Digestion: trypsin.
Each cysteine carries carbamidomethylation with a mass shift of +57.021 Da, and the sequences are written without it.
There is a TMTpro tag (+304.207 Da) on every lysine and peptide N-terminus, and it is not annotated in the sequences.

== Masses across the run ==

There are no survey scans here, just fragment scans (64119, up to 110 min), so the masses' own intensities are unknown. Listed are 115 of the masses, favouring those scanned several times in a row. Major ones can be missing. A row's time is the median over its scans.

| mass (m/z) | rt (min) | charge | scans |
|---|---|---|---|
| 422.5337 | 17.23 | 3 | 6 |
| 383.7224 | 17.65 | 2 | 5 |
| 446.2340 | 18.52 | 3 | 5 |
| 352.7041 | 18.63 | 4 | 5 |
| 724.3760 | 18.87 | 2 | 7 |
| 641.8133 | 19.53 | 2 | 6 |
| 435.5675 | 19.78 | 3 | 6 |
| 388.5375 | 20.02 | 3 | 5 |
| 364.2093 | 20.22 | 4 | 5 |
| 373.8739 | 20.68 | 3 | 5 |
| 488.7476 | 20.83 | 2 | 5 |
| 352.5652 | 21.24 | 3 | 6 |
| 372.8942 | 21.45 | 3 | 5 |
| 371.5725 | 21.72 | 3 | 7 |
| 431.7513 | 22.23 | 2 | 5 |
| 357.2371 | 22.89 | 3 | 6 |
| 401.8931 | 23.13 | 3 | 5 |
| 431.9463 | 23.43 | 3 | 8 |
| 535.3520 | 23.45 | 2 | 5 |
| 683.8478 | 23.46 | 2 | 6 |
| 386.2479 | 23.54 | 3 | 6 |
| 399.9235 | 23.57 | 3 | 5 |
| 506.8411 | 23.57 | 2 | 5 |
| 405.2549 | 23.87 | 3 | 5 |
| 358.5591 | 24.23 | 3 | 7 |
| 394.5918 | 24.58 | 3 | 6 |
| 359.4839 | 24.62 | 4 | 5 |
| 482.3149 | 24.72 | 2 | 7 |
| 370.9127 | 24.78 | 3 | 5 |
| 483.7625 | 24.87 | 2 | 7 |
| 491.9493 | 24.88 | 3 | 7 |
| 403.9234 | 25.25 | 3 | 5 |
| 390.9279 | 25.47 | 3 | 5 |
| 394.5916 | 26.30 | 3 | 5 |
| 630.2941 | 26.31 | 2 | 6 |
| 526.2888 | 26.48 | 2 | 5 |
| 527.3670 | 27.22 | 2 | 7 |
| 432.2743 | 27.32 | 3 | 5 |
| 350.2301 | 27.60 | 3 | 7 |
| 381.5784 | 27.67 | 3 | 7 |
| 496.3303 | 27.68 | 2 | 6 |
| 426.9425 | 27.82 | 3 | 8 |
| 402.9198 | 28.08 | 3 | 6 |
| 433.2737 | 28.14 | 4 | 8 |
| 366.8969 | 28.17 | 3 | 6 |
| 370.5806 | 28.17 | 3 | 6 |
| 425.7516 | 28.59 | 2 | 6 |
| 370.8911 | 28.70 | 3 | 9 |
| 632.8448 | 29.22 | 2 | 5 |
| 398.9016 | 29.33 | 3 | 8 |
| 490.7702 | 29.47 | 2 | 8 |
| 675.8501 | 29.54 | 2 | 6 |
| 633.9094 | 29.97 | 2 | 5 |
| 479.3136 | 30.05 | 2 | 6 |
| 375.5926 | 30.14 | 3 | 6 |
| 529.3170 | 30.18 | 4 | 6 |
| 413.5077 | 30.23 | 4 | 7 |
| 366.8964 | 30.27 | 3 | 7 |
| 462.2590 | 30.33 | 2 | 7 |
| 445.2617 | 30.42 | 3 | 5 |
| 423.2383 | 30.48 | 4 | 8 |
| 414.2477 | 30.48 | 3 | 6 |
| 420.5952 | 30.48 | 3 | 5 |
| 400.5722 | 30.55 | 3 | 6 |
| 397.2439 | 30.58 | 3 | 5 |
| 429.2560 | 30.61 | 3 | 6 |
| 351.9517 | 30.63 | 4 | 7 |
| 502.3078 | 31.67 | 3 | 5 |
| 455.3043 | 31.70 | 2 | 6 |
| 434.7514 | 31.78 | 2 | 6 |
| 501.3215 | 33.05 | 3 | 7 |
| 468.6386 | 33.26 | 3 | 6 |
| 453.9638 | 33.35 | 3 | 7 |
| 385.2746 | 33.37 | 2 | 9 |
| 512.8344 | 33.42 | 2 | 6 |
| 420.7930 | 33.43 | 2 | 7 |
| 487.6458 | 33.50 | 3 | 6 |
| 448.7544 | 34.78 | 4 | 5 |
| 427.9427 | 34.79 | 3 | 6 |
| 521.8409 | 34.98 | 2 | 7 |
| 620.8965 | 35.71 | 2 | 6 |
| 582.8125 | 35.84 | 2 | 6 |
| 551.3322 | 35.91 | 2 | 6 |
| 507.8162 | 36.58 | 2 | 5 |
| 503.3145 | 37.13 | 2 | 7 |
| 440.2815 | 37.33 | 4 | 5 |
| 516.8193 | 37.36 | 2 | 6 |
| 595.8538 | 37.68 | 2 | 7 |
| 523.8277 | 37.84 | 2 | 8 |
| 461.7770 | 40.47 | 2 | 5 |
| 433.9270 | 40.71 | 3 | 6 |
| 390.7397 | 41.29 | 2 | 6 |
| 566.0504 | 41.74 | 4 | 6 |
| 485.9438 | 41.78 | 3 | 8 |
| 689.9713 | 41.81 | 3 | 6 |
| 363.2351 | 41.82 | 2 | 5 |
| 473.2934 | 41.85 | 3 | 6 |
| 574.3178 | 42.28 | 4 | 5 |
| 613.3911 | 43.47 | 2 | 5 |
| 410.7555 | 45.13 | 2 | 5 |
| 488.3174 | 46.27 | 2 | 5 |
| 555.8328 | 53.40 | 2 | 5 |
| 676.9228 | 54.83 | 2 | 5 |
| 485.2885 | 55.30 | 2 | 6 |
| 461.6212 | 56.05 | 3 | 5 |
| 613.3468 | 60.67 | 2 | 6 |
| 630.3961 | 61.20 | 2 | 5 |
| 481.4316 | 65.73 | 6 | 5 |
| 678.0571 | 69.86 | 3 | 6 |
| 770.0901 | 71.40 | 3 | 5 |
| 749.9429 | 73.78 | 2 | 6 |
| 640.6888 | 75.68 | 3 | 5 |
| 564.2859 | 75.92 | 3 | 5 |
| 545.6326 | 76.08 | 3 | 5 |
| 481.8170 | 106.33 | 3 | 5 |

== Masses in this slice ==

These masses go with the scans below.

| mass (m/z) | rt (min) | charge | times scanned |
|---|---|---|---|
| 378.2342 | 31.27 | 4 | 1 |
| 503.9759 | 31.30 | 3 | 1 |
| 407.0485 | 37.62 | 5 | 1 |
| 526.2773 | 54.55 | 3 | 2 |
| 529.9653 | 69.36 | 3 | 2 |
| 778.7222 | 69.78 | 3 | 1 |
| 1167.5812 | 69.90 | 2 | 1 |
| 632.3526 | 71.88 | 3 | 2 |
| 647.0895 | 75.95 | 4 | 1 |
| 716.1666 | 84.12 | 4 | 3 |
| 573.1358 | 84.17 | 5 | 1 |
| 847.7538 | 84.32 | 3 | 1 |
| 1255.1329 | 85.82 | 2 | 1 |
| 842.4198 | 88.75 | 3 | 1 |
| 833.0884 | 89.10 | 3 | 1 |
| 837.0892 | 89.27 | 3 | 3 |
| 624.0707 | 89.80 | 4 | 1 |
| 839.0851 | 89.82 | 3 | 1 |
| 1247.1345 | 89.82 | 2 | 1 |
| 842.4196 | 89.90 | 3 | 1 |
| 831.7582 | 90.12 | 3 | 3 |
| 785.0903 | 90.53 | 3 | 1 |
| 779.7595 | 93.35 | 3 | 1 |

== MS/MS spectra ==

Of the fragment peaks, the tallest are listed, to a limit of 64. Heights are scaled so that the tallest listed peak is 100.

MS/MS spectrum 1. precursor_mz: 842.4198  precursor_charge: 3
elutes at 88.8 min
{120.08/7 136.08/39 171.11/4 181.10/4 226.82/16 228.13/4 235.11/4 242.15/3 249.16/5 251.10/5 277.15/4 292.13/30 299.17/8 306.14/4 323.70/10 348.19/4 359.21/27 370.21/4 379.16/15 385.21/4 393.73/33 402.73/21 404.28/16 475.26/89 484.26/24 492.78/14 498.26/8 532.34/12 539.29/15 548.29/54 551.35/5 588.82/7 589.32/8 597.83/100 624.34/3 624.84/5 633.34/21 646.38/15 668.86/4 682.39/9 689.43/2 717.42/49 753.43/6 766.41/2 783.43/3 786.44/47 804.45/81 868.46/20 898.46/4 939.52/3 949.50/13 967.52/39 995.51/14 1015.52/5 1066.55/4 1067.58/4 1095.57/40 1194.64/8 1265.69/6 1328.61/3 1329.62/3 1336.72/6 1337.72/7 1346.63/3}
Annotation: [(783.43, "y3"), (898.46, "y4"), (995.51, "y5"), (498.26, "y5++"), (1066.55, "y6"), (404.28, "b1"), (551.35, "b2"), (682.39, "b3"), (753.43, "b4"), (868.46, "b5"), (1015.52, "b6"), (1346.63, "b9"), (766.41, "y3-NH3"), (624.84, "y8-H2O++"), (1328.61, "b9-H2O"), (120.08, "imm(F)"), (1329.62, "b9-H2O isotope")]
Leading candidate: VFMADFEDSLAPDW[Dioxidation]NK [40%]

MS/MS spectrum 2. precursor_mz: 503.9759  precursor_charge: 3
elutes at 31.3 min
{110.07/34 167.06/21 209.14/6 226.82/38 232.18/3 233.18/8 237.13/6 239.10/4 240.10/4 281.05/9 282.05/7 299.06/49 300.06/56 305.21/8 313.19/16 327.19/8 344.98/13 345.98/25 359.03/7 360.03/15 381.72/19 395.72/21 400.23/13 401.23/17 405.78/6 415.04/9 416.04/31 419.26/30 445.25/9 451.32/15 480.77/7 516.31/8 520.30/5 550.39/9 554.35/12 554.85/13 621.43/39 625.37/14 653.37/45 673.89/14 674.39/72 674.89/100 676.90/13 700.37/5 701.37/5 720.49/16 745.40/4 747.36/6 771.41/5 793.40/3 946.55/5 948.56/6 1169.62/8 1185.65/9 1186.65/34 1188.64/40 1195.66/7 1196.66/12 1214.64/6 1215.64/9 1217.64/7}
Annotation: [(451.32, "y1"), (550.39, "y2"), (621.43, "y3"), (720.49, "y4"), (419.26, "b1"), (516.31, "b2"), (653.37, "b3"), (327.19, "b3++"), (395.72, "b4++"), (445.25, "b5++"), (480.77, "b6++"), (625.37, "a3"), (110.07, "imm(H)"), (305.21, "whole tag")]
Leading candidate: NPHHVAVK [99%]

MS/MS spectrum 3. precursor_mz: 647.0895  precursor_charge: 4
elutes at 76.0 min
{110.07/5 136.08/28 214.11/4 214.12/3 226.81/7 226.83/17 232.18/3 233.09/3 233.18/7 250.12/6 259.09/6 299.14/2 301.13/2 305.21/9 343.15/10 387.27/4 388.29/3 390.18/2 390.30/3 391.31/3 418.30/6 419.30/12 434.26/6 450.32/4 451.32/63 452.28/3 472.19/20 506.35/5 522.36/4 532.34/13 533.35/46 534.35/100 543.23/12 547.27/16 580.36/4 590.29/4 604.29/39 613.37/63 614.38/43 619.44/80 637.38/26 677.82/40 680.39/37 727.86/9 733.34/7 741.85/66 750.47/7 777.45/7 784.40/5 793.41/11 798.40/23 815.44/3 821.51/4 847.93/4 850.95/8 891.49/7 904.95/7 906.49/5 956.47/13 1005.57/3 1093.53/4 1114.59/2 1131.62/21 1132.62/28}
Annotation: [(451.32, "y1"), (614.38, "y2"), (777.45, "y3"), (891.49, "y4"), (815.44, "y10++"), (434.26, "b1"), (793.41, "b4"), (956.47, "b5"), (1093.53, "b6"), (547.27, "b6++"), (604.29, "b7++"), (677.82, "b8++"), (741.85, "b9++"), (798.40, "b10++"), (847.93, "b11++"), (904.95, "b12++"), (733.34, "b9-NH3++"), (390.18, "internal-NFQ"), (110.07, "imm(H)"), (136.08, "imm(Y)"), (305.21, "whole tag")]
Leading candidate: EVMEYHNFQLVNYYK [99%]

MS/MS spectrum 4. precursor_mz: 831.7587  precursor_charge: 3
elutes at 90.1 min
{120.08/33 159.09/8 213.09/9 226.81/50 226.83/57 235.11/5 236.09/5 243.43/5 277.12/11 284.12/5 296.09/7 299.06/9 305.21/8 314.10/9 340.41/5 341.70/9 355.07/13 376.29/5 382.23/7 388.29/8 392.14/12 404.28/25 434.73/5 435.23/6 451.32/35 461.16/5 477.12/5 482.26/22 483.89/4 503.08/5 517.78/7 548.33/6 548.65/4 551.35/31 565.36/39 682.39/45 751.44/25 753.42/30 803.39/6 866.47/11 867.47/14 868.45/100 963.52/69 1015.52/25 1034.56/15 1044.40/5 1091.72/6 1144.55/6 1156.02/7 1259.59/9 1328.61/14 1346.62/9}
Annotation: [(451.32, "y1"), (565.36, "y2"), (751.44, "y3"), (866.47, "y4"), (963.52, "y5"), (482.26, "y5++"), (1034.56, "y6"), (517.78, "y6++"), (404.28, "b1"), (551.35, "b2"), (682.39, "b3"), (753.42, "b4"), (868.45, "b5"), (1015.52, "b6"), (1144.55, "b7"), (1259.59, "b8"), (1346.62, "b9"), (548.33, "y2-NH3"), (1328.61, "b9-H2O"), (376.29, "a1"), (213.09, "internal-PD"), (277.12, "internal-FE"), (284.12, "internal-APD"), (392.14, "internal-DFE"), (120.08, "imm(F)"), (159.09, "imm(W)"), (305.21, "whole tag")]
Leading candidate: VFMADFEDSLAPDWNK [99%]

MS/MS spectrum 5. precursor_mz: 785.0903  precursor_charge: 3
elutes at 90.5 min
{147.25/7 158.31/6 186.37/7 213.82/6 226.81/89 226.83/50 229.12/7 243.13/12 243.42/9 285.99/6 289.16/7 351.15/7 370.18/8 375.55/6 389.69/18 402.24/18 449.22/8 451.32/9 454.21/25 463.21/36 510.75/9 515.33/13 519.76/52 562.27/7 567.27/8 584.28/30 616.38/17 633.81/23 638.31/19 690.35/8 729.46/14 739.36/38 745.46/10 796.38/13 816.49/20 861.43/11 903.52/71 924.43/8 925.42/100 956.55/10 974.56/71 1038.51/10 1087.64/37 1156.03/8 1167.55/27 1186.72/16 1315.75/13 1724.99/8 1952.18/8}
Annotation: [(289.16, "y2"), (402.24, "y3"), (515.33, "y4"), (616.38, "y5"), (729.46, "y6"), (816.49, "y7"), (903.52, "y8"), (974.56, "y9"), (1087.64, "y10"), (1186.72, "y11"), (1315.75, "y12"), (567.27, "b2"), (638.31, "b3"), (739.36, "b4"), (796.38, "b5"), (925.42, "b6"), (1038.51, "b7"), (1167.55, "b8"), (956.55, "y9-H2O"), (861.43, "b6-CH4SO"), (229.12, "internal-EV"), (243.13, "internal-EI")]
Leading candidate: DM[Oxidation]ATGEIEVLASSLTIINR [99%]

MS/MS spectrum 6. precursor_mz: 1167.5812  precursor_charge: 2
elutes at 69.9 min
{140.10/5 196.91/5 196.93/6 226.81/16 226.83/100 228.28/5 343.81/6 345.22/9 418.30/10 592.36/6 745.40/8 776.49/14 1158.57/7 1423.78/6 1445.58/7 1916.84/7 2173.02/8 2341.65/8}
Annotation: [(345.22, "y3"), (1445.58, "y13"), (1916.84, "y18"), (418.30, "b1"), (592.36, "b3"), (776.49, "b5"), (1158.57, "precursor-H2O++")]
Leading candidate: ISSALIGSCTNSSYEDIGR [90%]

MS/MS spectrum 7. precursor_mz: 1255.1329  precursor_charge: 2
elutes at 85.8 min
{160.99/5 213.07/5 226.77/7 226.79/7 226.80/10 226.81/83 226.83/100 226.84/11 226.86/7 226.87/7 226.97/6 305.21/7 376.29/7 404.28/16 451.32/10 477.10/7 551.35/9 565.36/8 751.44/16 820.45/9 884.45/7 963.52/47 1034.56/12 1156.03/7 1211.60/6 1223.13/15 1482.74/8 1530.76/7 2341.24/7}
Relative to scan 4, the neutral mass is about 16.00 Da heavier. Recurring here: that scan's b1, b2, y1, y2, y3, y5 and y6. Moved by the same mass: scan 4's b5 to 884.45.
Annotation: [(451.32, "y1"), (565.36, "y2"), (751.44, "y3"), (963.52, "y5"), (1034.56, "y6"), (404.28, "b1"), (551.35, "b2"), (884.45, "b5"), (820.45, "b5-CH4SO"), (1211.60, "b8-CH4SO"), (1482.74, "b11-CH4SO"), (376.29, "a1"), (1223.13, "precursor-CH4SO++"), (305.21, "whole tag")]
Leading candidate: VFM[Oxidation]ADFEDSLAPDWNK [99%]

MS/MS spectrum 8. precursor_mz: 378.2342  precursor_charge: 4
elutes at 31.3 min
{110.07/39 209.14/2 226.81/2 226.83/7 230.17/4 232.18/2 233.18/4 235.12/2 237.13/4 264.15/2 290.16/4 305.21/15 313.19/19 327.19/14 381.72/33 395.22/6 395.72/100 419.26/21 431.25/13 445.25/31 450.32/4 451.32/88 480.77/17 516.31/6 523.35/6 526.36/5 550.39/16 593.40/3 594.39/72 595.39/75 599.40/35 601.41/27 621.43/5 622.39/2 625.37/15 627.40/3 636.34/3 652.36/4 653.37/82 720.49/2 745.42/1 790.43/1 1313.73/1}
The same neutral mass as scan 2, in a different charge state and at about the same time. The peaks in common include that scan's b3++, b4++, b5++, b6++, y1, y2, y3 and y4.
Annotation: [(451.32, "y1"), (550.39, "y2"), (621.43, "y3"), (720.49, "y4"), (419.26, "b1"), (516.31, "b2"), (653.37, "b3"), (327.19, "b3++"), (790.43, "b4"), (395.72, "b4++"), (264.15, "b4+++"), (445.25, "b5++"), (480.77, "b6++"), (636.34, "b3-NH3"), (625.37, "a3"), (209.14, "internal-HV-CO"), (235.12, "internal-PH"), (237.13, "internal-HV"), (110.07, "imm(H)"), (305.21, "whole tag")]
Leading candidate: NPHHVAVK [99%]

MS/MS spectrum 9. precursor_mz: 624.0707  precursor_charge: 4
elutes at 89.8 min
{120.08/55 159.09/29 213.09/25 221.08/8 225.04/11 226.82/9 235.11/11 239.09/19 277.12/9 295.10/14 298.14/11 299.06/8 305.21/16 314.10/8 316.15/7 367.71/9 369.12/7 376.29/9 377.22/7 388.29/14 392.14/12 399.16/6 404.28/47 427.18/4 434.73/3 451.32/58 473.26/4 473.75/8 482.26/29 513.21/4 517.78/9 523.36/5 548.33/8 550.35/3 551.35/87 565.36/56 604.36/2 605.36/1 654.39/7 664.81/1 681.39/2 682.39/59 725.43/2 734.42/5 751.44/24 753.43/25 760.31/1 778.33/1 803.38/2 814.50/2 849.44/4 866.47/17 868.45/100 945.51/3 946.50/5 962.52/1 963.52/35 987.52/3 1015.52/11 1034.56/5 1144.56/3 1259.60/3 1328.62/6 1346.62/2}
The same neutral mass as scan 4, at another charge and at about the same time. Recurring here: scan 4's y1, y2, y3, y4, y5, y5++, y6 and y6++.
Annotation: [(451.32, "y1"), (565.36, "y2"), (751.44, "y3"), (866.47, "y4"), (963.52, "y5"), (482.26, "y5++"), (1034.56, "y6"), (517.78, "y6++"), (404.28, "b1"), (551.35, "b2"), (682.39, "b3"), (753.43, "b4"), (868.45, "b5"), (1015.52, "b6"), (1144.56, "b7"), (1259.60, "b8"), (1346.62, "b9"), (548.33, "y2-NH3"), (734.42, "y3-NH3"), (367.71, "y3-NH3++"), (849.44, "y4-NH3"), (945.51, "y5-H2O"), (946.50, "y5-NH3"), (473.26, "y5-H2O++"), (473.75, "y5-NH3++"), (1328.62, "b9-H2O"), (376.29, "a1"), (523.36, "a2"), (654.39, "a3"), (725.43, "a4"), (987.52, "a6"), (213.09, "internal-PD"), (277.12, "internal-FE"), (298.14, "internal-DSL-H2O"), (316.15, "internal-DSL"), (392.14, "internal-DFE"), (513.21, "internal-PDWN"), (120.08, "imm(F)"), (159.09, "imm(W)"), (305.21, "whole tag")]
Leading candidate: VFMADFEDSLAPDWNK [99%]

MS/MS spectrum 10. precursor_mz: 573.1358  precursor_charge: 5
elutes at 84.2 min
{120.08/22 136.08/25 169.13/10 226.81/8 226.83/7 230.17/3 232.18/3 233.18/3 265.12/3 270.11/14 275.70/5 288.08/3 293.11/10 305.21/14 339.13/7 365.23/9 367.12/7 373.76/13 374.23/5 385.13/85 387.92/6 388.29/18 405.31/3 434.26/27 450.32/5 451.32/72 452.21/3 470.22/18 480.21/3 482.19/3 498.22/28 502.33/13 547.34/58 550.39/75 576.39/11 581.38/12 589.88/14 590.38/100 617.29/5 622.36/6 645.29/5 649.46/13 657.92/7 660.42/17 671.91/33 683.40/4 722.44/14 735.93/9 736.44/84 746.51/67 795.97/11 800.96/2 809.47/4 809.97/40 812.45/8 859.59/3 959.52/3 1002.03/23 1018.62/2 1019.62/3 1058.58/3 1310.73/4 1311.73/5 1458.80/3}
Annotation: [(451.32, "y1"), (550.39, "y2"), (275.70, "y2++"), (649.46, "y3"), (746.51, "y4"), (373.76, "y4++"), (859.59, "y5"), (622.36, "y9++"), (434.26, "b1"), (547.34, "b2"), (660.42, "b3"), (590.38, "b5++"), (671.91, "b6++"), (736.44, "b7++"), (809.97, "b8++"), (1002.03, "b12++"), (1058.58, "b13++"), (581.38, "b5-H2O++"), (800.96, "b8-H2O++"), (265.12, "internal-YE-CO"), (270.11, "internal-PGD"), (288.08, "internal-GDD"), (293.11, "internal-YE"), (385.13, "internal-PGDD"), (498.22, "internal-PGDDI"), (683.40, "internal-SKY"), (812.45, "internal-SKYE"), (120.08, "imm(F)"), (136.08, "imm(Y)"), (305.21, "whole tag")]
Leading candidate: ELLSKYEFPGDDIPVVK [99%]

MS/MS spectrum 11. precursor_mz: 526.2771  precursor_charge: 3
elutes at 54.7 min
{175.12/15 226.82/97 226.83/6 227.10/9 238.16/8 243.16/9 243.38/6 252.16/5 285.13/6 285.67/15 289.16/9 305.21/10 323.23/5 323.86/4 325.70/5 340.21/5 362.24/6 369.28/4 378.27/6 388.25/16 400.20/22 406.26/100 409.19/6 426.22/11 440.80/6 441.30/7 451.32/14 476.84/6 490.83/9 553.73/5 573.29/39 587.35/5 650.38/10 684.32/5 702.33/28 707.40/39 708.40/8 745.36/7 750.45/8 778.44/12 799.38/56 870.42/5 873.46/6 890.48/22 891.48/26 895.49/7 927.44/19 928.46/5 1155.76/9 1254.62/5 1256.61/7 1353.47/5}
Annotation: [(175.12, "y1"), (289.16, "y2"), (426.22, "y3"), (573.29, "y4"), (702.33, "y5"), (799.38, "y6"), (400.20, "y6++"), (870.42, "y7"), (927.44, "y8"), (406.26, "b1"), (650.38, "b3"), (707.40, "b4"), (778.44, "b5"), (409.19, "y3-NH3"), (684.32, "y5-H2O"), (378.27, "a1"), (750.45, "a5"), (227.10, "internal-PE"), (285.13, "internal-FH"), (305.21, "whole tag")]
Leading candidate: TPFGAPEFHNR [99%]

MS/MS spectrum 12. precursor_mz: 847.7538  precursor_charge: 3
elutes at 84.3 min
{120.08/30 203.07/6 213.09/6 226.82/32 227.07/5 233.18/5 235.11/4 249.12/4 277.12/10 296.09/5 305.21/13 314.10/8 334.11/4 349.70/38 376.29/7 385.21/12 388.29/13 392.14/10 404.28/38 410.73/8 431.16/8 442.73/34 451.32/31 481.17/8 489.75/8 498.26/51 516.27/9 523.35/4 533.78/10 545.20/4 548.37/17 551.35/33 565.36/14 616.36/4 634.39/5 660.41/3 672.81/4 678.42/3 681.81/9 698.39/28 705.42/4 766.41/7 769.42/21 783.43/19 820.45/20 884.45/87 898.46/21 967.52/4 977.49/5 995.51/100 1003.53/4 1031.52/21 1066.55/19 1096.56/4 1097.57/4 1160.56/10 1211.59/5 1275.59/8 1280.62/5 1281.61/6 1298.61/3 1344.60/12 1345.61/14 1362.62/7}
Against scan 7, the neutral mass is about 31.99 Da heavier. Recurring here: that scan's b1, b2, b5, y1 and y2. Moved by the same mass: that scan's y3 to 783.43, y5 to 995.51, y6 to 1066.55.
Annotation: [(451.32, "y1"), (565.36, "y2"), (783.43, "y3"), (898.46, "y4"), (995.51, "y5"), (498.26, "y5++"), (1066.55, "y6"), (533.78, "y6++"), (404.28, "b1"), (551.35, "b2"), (698.39, "b3"), (769.42, "b4"), (884.45, "b5"), (1031.52, "b6"), (1160.56, "b7"), (1275.59, "b8"), (1362.62, "b9"), (766.41, "y3-NH3"), (977.49, "y5-H2O"), (489.75, "y5-NH3++"), (634.39, "b3-CH4SO"), (705.42, "b4-CH4SO"), (820.45, "b5-CH4SO"), (967.52, "b6-CH4SO"), (1096.56, "b7-CH4SO"), (1211.59, "b8-CH4SO"), (1344.60, "b9-H2O"), (376.29, "a1"), (523.35, "a2"), (1003.53, "a6"), (203.07, "internal-DS"), (213.09, "internal-PD"), (249.12, "internal-FE-CO"), (277.12, "internal-FE"), (334.11, "internal-M[Oxidation]AD"), (392.14, "internal-DFE"), (431.16, "internal-PDW[Dioxidation]"), (481.17, "internal-FM[Oxidation]AD"), (545.20, "internal-PDW[Dioxidation]N"), (120.08, "imm(F)"), (305.21, "whole tag"), (1097.57, "b7-CH4SO isotope"), (1345.61, "b9-H2O isotope")]
Leading candidate: VFM[Oxidation]ADFEDSLAPDW[Dioxidation]NK [90%]

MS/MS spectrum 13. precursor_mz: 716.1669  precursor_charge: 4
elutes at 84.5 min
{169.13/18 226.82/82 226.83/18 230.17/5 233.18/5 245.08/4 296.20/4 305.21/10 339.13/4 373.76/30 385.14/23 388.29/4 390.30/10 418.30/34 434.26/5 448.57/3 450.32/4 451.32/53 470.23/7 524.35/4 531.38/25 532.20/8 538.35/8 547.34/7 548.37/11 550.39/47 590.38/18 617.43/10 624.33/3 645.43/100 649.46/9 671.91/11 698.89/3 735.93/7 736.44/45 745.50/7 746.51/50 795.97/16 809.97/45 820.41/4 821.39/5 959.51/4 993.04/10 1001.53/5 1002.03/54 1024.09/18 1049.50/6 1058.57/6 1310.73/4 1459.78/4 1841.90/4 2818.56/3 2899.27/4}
Same neutral mass as scan 10, in a different charge state and at about the same time. The peaks in common include that scan's b8++, b12++, b13++, y1, y2, y3, y4 and y4++.
Annotation: [(451.32, "y1"), (550.39, "y2"), (649.46, "y3"), (746.51, "y4"), (373.76, "y4++"), (434.26, "b1"), (547.34, "b2"), (590.38, "b5++"), (671.91, "b6++"), (736.44, "b7++"), (809.97, "b8++"), (1002.03, "b12++"), (1058.57, "b13++"), (993.04, "b12-H2O++"), (296.20, "internal-PVV"), (385.14, "internal-PGDD"), (305.21, "whole tag")]
Leading candidate: ELLSKYEFPGDDIPVVK [99%]

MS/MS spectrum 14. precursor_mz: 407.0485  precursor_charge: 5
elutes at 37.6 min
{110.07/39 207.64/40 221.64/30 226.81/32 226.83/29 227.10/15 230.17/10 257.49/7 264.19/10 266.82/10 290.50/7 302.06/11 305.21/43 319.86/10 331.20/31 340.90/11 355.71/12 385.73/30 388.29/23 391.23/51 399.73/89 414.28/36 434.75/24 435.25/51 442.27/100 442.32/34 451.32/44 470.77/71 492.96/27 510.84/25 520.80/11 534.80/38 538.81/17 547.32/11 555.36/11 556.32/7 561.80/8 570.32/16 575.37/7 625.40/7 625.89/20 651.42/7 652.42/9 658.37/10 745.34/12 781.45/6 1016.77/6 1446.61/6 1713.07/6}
Annotation: [(451.32, "y1"), (442.32, "y2++"), (510.84, "y3++"), (340.90, "y3+++"), (575.37, "y4++"), (625.89, "y5++"), (492.96, "y7+++"), (442.27, "b1"), (221.64, "b1++"), (555.36, "b2"), (652.42, "b3"), (781.45, "b4"), (391.23, "b4++"), (414.28, "a1"), (110.07, "imm(H)"), (305.21, "whole tag")]
Leading candidate: HLPETEHKK [99%]

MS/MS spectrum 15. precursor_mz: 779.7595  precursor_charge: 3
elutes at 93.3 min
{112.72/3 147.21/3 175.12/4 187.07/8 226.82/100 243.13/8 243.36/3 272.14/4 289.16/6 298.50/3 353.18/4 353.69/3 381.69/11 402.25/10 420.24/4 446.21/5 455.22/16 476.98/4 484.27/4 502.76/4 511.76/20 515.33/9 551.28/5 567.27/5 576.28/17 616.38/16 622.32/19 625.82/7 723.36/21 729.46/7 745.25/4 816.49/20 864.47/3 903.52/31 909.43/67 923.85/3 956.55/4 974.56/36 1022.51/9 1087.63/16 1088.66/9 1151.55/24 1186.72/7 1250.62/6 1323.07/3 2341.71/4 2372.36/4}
Relative to scan 5, the neutral mass is about 15.99 Da lighter. The peaks in common include that scan's y3, y4, y5, y6, y7, y8, y9 and y11. Shifted by that mass: scan 5's b2 to 551.28, b3 to 622.32, b4 to 723.36, b6 to 909.43, b7 to 1022.51.
Annotation: [(175.12, "y1"), (289.16, "y2"), (402.25, "y3"), (515.33, "y4"), (616.38, "y5"), (729.46, "y6"), (816.49, "y7"), (903.52, "y8"), (974.56, "y9"), (1186.72, "y11"), (420.24, "b1"), (551.28, "b2"), (622.32, "b3"), (723.36, "b4"), (909.43, "b6"), (1022.51, "b7"), (1151.55, "b8"), (1250.62, "b9"), (272.14, "y2-NH3"), (956.55, "y9-H2O"), (187.07, "internal-GE"), (243.13, "internal-EI")]
Leading candidate: DMATGEIEVLASSLTIINR [99%]

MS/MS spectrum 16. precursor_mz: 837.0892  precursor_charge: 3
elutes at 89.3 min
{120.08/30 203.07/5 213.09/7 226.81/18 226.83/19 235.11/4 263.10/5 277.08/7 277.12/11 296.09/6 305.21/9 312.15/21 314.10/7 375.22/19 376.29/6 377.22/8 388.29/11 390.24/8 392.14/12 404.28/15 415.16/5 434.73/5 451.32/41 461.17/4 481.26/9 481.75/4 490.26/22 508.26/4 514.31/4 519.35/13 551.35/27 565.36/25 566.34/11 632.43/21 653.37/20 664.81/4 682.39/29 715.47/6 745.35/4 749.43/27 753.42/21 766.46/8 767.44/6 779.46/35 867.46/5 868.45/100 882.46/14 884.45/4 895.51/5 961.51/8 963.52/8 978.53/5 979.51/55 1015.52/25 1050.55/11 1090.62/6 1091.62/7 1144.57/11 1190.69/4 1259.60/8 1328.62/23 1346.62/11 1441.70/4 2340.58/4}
Same neutral mass as scan 7, at another charge, but 3 min later. A modification may sit on another residue here, which would move the fragments between the two sites. Shared peaks include that scan's b1, b2, y1 and y2.
Annotation: [(451.32, "y1"), (565.36, "y2"), (767.44, "y3"), (882.46, "y4"), (979.51, "y5"), (490.26, "y5++"), (1050.55, "y6"), (404.28, "b1"), (551.35, "b2"), (682.39, "b3"), (753.42, "b4"), (868.45, "b5"), (1015.52, "b6"), (1144.57, "b7"), (1259.60, "b8"), (1346.62, "b9"), (749.43, "y3-H2O"), (961.51, "y5-H2O"), (481.26, "y5-H2O++"), (481.75, "y5-NH3++"), (1328.62, "b9-H2O"), (1441.70, "b10-H2O"), (376.29, "a1"), (203.07, "internal-DS"), (213.09, "internal-PD"), (235.11, "internal-DF-CO"), (263.10, "internal-DF"), (277.12, "internal-FE"), (392.14, "internal-DFE"), (415.16, "internal-PDW[Oxidation]"), (120.08, "imm(F)"), (305.21, "whole tag")]
Leading candidate: VFMADFEDSLAPDW[Oxidation]NK [90%]

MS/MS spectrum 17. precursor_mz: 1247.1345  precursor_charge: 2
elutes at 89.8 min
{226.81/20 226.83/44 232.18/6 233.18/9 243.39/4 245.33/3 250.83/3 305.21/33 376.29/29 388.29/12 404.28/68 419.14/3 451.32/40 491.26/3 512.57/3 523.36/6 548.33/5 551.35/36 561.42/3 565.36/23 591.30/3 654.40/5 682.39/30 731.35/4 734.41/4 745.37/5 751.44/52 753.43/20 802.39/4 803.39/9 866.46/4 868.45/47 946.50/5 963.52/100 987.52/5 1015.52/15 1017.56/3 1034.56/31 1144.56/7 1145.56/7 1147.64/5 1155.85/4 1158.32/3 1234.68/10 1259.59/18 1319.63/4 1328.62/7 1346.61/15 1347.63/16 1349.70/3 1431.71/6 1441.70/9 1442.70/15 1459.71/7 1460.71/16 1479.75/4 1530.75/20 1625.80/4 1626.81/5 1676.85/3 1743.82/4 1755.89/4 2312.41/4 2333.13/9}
The same neutral mass as scan 4, at another charge and at about the same time. The peaks in common include scan 4's b8, b9, y1, y2, y3, y4, y5 and y6.
Annotation: [(451.32, "y1"), (565.36, "y2"), (751.44, "y3"), (866.46, "y4"), (963.52, "y5"), (1034.56, "y6"), (1147.64, "y7"), (1234.68, "y8"), (1349.70, "y9"), (1625.80, "y11"), (404.28, "b1"), (551.35, "b2"), (682.39, "b3"), (753.43, "b4"), (868.45, "b5"), (1015.52, "b6"), (1144.56, "b7"), (1259.59, "b8"), (1346.61, "b9"), (1459.71, "b10"), (1530.75, "b11"), (548.33, "y2-NH3"), (734.41, "y3-NH3"), (946.50, "y5-NH3"), (1328.62, "b9-H2O"), (1441.70, "b10-H2O"), (376.29, "a1"), (523.36, "a2"), (654.40, "a3"), (987.52, "a6"), (1431.71, "a10"), (305.21, "whole tag"), (1145.56, "b7 isotope"), (1347.63, "b9 isotope"), (1442.70, "b10-H2O isotope"), (1626.81, "y11 isotope")]
Leading candidate: VFMADFEDSLAPDWNK [99%]

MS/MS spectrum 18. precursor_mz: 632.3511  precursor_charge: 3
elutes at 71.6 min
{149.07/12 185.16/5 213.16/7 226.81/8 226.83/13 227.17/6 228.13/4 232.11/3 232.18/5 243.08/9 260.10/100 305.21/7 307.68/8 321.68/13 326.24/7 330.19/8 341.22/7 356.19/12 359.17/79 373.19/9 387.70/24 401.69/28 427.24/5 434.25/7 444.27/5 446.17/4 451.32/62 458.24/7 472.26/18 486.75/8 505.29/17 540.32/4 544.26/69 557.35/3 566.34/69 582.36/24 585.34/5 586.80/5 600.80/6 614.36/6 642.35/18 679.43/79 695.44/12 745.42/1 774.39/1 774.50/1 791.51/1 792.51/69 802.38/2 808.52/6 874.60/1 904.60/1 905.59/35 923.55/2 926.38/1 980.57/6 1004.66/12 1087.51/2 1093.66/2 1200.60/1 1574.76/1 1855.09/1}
Annotation: [(451.32, "y1"), (582.36, "y2"), (695.44, "y3"), (808.52, "y4"), (923.55, "y5"), (980.57, "y6"), (1093.66, "y7"), (434.25, "b1"), (505.29, "b2"), (642.35, "b3"), (321.68, "b3++"), (802.38, "b4"), (401.69, "b4++"), (458.24, "b5++"), (486.75, "b6++"), (1087.51, "b7"), (544.26, "b7++"), (1200.60, "b8"), (600.80, "b8++"), (614.36, "a3"), (774.39, "a4"), (446.17, "internal-CLGD"), (305.21, "whole tag")]
Leading candidate: EAHCLGDLLMK [99%]

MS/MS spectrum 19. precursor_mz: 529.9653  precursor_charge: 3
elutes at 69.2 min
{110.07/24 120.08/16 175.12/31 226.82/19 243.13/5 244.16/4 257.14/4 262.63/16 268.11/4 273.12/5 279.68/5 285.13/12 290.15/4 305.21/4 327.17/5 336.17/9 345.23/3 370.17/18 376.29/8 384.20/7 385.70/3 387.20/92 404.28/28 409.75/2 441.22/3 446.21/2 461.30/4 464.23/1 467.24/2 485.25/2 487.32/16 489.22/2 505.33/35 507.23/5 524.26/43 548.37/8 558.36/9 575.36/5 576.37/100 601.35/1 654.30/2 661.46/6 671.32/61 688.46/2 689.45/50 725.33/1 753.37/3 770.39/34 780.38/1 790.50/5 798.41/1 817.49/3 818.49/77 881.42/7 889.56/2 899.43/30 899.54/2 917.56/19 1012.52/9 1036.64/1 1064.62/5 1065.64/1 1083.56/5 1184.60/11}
Annotation: [(175.12, "y1"), (290.15, "y2"), (387.20, "y3"), (524.26, "y4"), (262.63, "y4++"), (671.32, "y5"), (336.17, "y5++"), (770.39, "y6"), (385.70, "y6++"), (899.43, "y7"), (1012.52, "y8"), (1083.56, "y9"), (1184.60, "y10"), (404.28, "b1"), (505.33, "b2"), (576.37, "b3"), (689.45, "b4"), (818.49, "b5"), (917.56, "b6"), (1064.62, "b7"), (601.35, "b8++"), (273.12, "y2-NH3"), (370.17, "y3-NH3"), (507.23, "y4-NH3"), (654.30, "y5-NH3"), (753.37, "y6-NH3"), (881.42, "y7-H2O"), (441.22, "y7-H2O++"), (487.32, "b2-H2O"), (558.36, "b3-H2O"), (899.54, "b6-H2O"), (376.29, "a1"), (548.37, "a3"), (661.46, "a4"), (790.50, "a5"), (889.56, "a6"), (243.13, "internal-LE"), (257.14, "internal-FH-CO"), (285.13, "internal-FH"), (384.20, "internal-VFH"), (110.07, "imm(H)"), (120.08, "imm(F)"), (305.21, "whole tag")]
Leading candidate: VTALEVFHPDR [99%]

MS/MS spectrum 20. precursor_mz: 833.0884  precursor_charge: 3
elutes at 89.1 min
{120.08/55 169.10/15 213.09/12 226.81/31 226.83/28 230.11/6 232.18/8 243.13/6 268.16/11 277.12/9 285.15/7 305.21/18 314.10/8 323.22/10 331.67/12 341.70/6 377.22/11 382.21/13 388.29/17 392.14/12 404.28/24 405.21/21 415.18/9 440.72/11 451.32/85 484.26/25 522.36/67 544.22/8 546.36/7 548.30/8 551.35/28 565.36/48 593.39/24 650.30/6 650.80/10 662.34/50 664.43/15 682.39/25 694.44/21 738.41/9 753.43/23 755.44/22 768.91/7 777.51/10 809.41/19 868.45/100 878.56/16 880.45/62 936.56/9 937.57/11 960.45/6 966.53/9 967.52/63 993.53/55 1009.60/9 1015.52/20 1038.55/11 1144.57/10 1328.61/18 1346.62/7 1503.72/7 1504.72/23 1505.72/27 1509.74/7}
Relative to scan 17, this peptide measures about 3.99 Da heavier. Shared peaks include that scan's b3, b4, b5, b6, b7, b9, y1 and y2. Shifted by that mass: that scan's y3 to 755.44, y5 to 967.52, y6 to 1038.55.
Annotation: [(451.32, "y1"), (565.36, "y2"), (755.44, "y3"), (967.52, "y5"), (484.26, "y5++"), (1038.55, "y6"), (404.28, "b1"), (551.35, "b2"), (682.39, "b3"), (753.43, "b4"), (868.45, "b5"), (1015.52, "b6"), (1144.57, "b7"), (1346.62, "b9"), (738.41, "y3-NH3"), (1328.61, "b9-H2O"), (169.10, "internal-AP"), (213.09, "internal-PD"), (277.12, "internal-FE"), (392.14, "internal-DFE"), (120.08, "imm(F)"), (305.21, "whole tag")]
Leading candidate: VFMADFEDSLAPDW[Trp->Kynurenin]NK [90%]

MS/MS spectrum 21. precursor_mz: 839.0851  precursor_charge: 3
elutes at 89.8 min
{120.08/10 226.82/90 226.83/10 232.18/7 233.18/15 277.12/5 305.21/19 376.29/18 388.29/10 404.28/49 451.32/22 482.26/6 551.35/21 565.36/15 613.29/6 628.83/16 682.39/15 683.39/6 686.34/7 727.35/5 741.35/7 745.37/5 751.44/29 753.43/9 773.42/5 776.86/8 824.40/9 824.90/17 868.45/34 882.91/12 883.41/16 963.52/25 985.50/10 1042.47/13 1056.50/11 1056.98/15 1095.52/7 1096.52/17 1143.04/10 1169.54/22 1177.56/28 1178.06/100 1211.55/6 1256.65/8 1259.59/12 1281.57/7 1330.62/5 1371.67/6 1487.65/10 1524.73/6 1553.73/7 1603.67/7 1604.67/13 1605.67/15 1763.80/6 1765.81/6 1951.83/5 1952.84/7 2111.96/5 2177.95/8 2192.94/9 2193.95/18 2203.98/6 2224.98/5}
Annotation: -
Leading candidate: not identified

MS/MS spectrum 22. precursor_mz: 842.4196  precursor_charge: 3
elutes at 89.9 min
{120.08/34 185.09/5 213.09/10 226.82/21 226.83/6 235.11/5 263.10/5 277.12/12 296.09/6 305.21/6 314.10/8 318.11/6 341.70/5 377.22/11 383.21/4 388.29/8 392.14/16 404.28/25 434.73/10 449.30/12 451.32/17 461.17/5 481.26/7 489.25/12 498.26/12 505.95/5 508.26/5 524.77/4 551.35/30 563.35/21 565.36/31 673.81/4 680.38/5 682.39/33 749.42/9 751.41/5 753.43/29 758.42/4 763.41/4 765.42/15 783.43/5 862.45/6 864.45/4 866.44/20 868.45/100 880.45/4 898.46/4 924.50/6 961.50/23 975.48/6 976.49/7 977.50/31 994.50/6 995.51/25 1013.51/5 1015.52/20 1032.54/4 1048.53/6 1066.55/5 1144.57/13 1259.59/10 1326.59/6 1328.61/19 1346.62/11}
Against scan 12, this peptide measures about 16.00 Da lighter. The peaks in common include scan 12's b2, y1, y2, y3, y4, y5, y5++ and y6. Shifted by that mass: that scan's b3 to 682.39, b4 to 753.43, b5 to 868.45, b6 to 1015.52, b7 to 1144.57.
Annotation: [(451.32, "y1"), (565.36, "y2"), (783.43, "y3"), (898.46, "y4"), (995.51, "y5"), (498.26, "y5++"), (1066.55, "y6"), (404.28, "b1"), (551.35, "b2"), (682.39, "b3"), (753.43, "b4"), (868.45, "b5"), (1015.52, "b6"), (1144.57, "b7"), (1259.59, "b8"), (1346.62, "b9"), (765.42, "y3-H2O"), (880.45, "y4-H2O"), (977.50, "y5-H2O"), (489.25, "y5-H2O++"), (1048.53, "y6-H2O"), (524.77, "y6-H2O++"), (1328.61, "b9-H2O"), (185.09, "internal-PD-CO"), (213.09, "internal-PD"), (235.11, "internal-DF-CO"), (263.10, "internal-DF"), (277.12, "internal-FE"), (318.11, "internal-MAD"), (392.14, "internal-DFE"), (120.08, "imm(F)"), (305.21, "whole tag")]
Leading candidate: VFMADFEDSLAPDW[Dioxidation]NK [90%]

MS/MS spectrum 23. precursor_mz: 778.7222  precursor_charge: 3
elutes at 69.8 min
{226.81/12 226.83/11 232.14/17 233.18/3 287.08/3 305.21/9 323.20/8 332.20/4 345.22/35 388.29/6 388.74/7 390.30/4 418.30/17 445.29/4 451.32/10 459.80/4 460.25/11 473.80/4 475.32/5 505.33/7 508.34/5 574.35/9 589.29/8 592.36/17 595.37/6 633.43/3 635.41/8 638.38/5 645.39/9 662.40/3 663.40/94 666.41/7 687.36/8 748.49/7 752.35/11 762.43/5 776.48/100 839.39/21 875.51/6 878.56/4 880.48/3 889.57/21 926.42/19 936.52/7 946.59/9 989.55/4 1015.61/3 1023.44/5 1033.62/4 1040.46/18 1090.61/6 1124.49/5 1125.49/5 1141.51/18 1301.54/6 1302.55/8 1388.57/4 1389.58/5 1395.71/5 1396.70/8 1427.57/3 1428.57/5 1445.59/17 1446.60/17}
Same neutral mass as scan 6, in a different charge state and at about the same time. Recurring here: scan 6's b1, b3, b5, y3 and y13.
Annotation: [(232.14, "y2"), (345.22, "y3"), (460.25, "y4"), (589.29, "y5"), (752.35, "y6"), (839.39, "y7"), (926.42, "y8"), (1040.46, "y9"), (1141.51, "y10"), (1301.54, "y11"), (1388.57, "y12"), (1445.59, "y13"), (418.30, "b1"), (505.33, "b2"), (592.36, "b3"), (663.40, "b4"), (776.48, "b5"), (889.57, "b6"), (946.59, "b7"), (1033.62, "b8"), (1023.44, "y9-NH3"), (1124.49, "y10-NH3"), (1427.57, "y13-H2O"), (1428.57, "y13-NH3"), (574.35, "b3-H2O"), (645.39, "b4-H2O"), (1015.61, "b8-H2O"), (390.30, "a1"), (635.41, "a4"), (305.21, "whole tag"), (1125.49, "y10-NH3 isotope"), (1302.55, "y11 isotope"), (1389.58, "y12 isotope"), (1446.60, "y13 isotope")]
Leading candidate: ISSALIGSCTNSSYEDIGR [99%]

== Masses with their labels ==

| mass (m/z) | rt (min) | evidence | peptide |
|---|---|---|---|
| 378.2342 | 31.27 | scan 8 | NPHHVAVK |
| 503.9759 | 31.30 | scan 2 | NPHHVAVK |
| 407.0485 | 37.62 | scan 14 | HLPETEHKK |
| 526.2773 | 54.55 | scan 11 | TPFGAPEFHNR |
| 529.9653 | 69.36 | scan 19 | VTALEVFHPDR |
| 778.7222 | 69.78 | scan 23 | ISSALIGSCTNSSYEDIGR |
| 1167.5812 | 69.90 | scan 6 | ISSALIGSCTNSSYEDIGR |
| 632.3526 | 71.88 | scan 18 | EAHCLGDLLMK |
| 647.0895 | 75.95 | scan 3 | EVMEYHNFQLVNYYK |
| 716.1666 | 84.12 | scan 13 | ELLSKYEFPGDDIPVVK |
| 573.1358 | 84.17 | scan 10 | ELLSKYEFPGDDIPVVK |
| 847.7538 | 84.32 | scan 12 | VFM[Oxidation]ADFEDSLAPDW[Dioxidation]NK |
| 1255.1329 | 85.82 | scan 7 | VFM[Oxidation]ADFEDSLAPDWNK |
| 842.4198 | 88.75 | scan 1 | VFMADFEDSLAPDW[Dioxidation]NK (only a guess) |
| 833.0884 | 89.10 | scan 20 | VFMADFEDSLAPDW[Trp->Kynurenin]NK |
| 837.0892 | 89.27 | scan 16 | VFMADFEDSLAPDW[Oxidation]NK |
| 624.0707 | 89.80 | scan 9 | VFMADFEDSLAPDWNK |
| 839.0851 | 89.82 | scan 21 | unlabelled |
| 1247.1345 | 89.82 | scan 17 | VFMADFEDSLAPDWNK |
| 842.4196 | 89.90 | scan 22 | VFMADFEDSLAPDW[Dioxidation]NK |
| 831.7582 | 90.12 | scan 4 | VFMADFEDSLAPDWNK |
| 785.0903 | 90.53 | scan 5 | DM[Oxidation]ATGEIEVLASSLTIINR |
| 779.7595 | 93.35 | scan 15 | DMATGEIEVLASSLTIINR |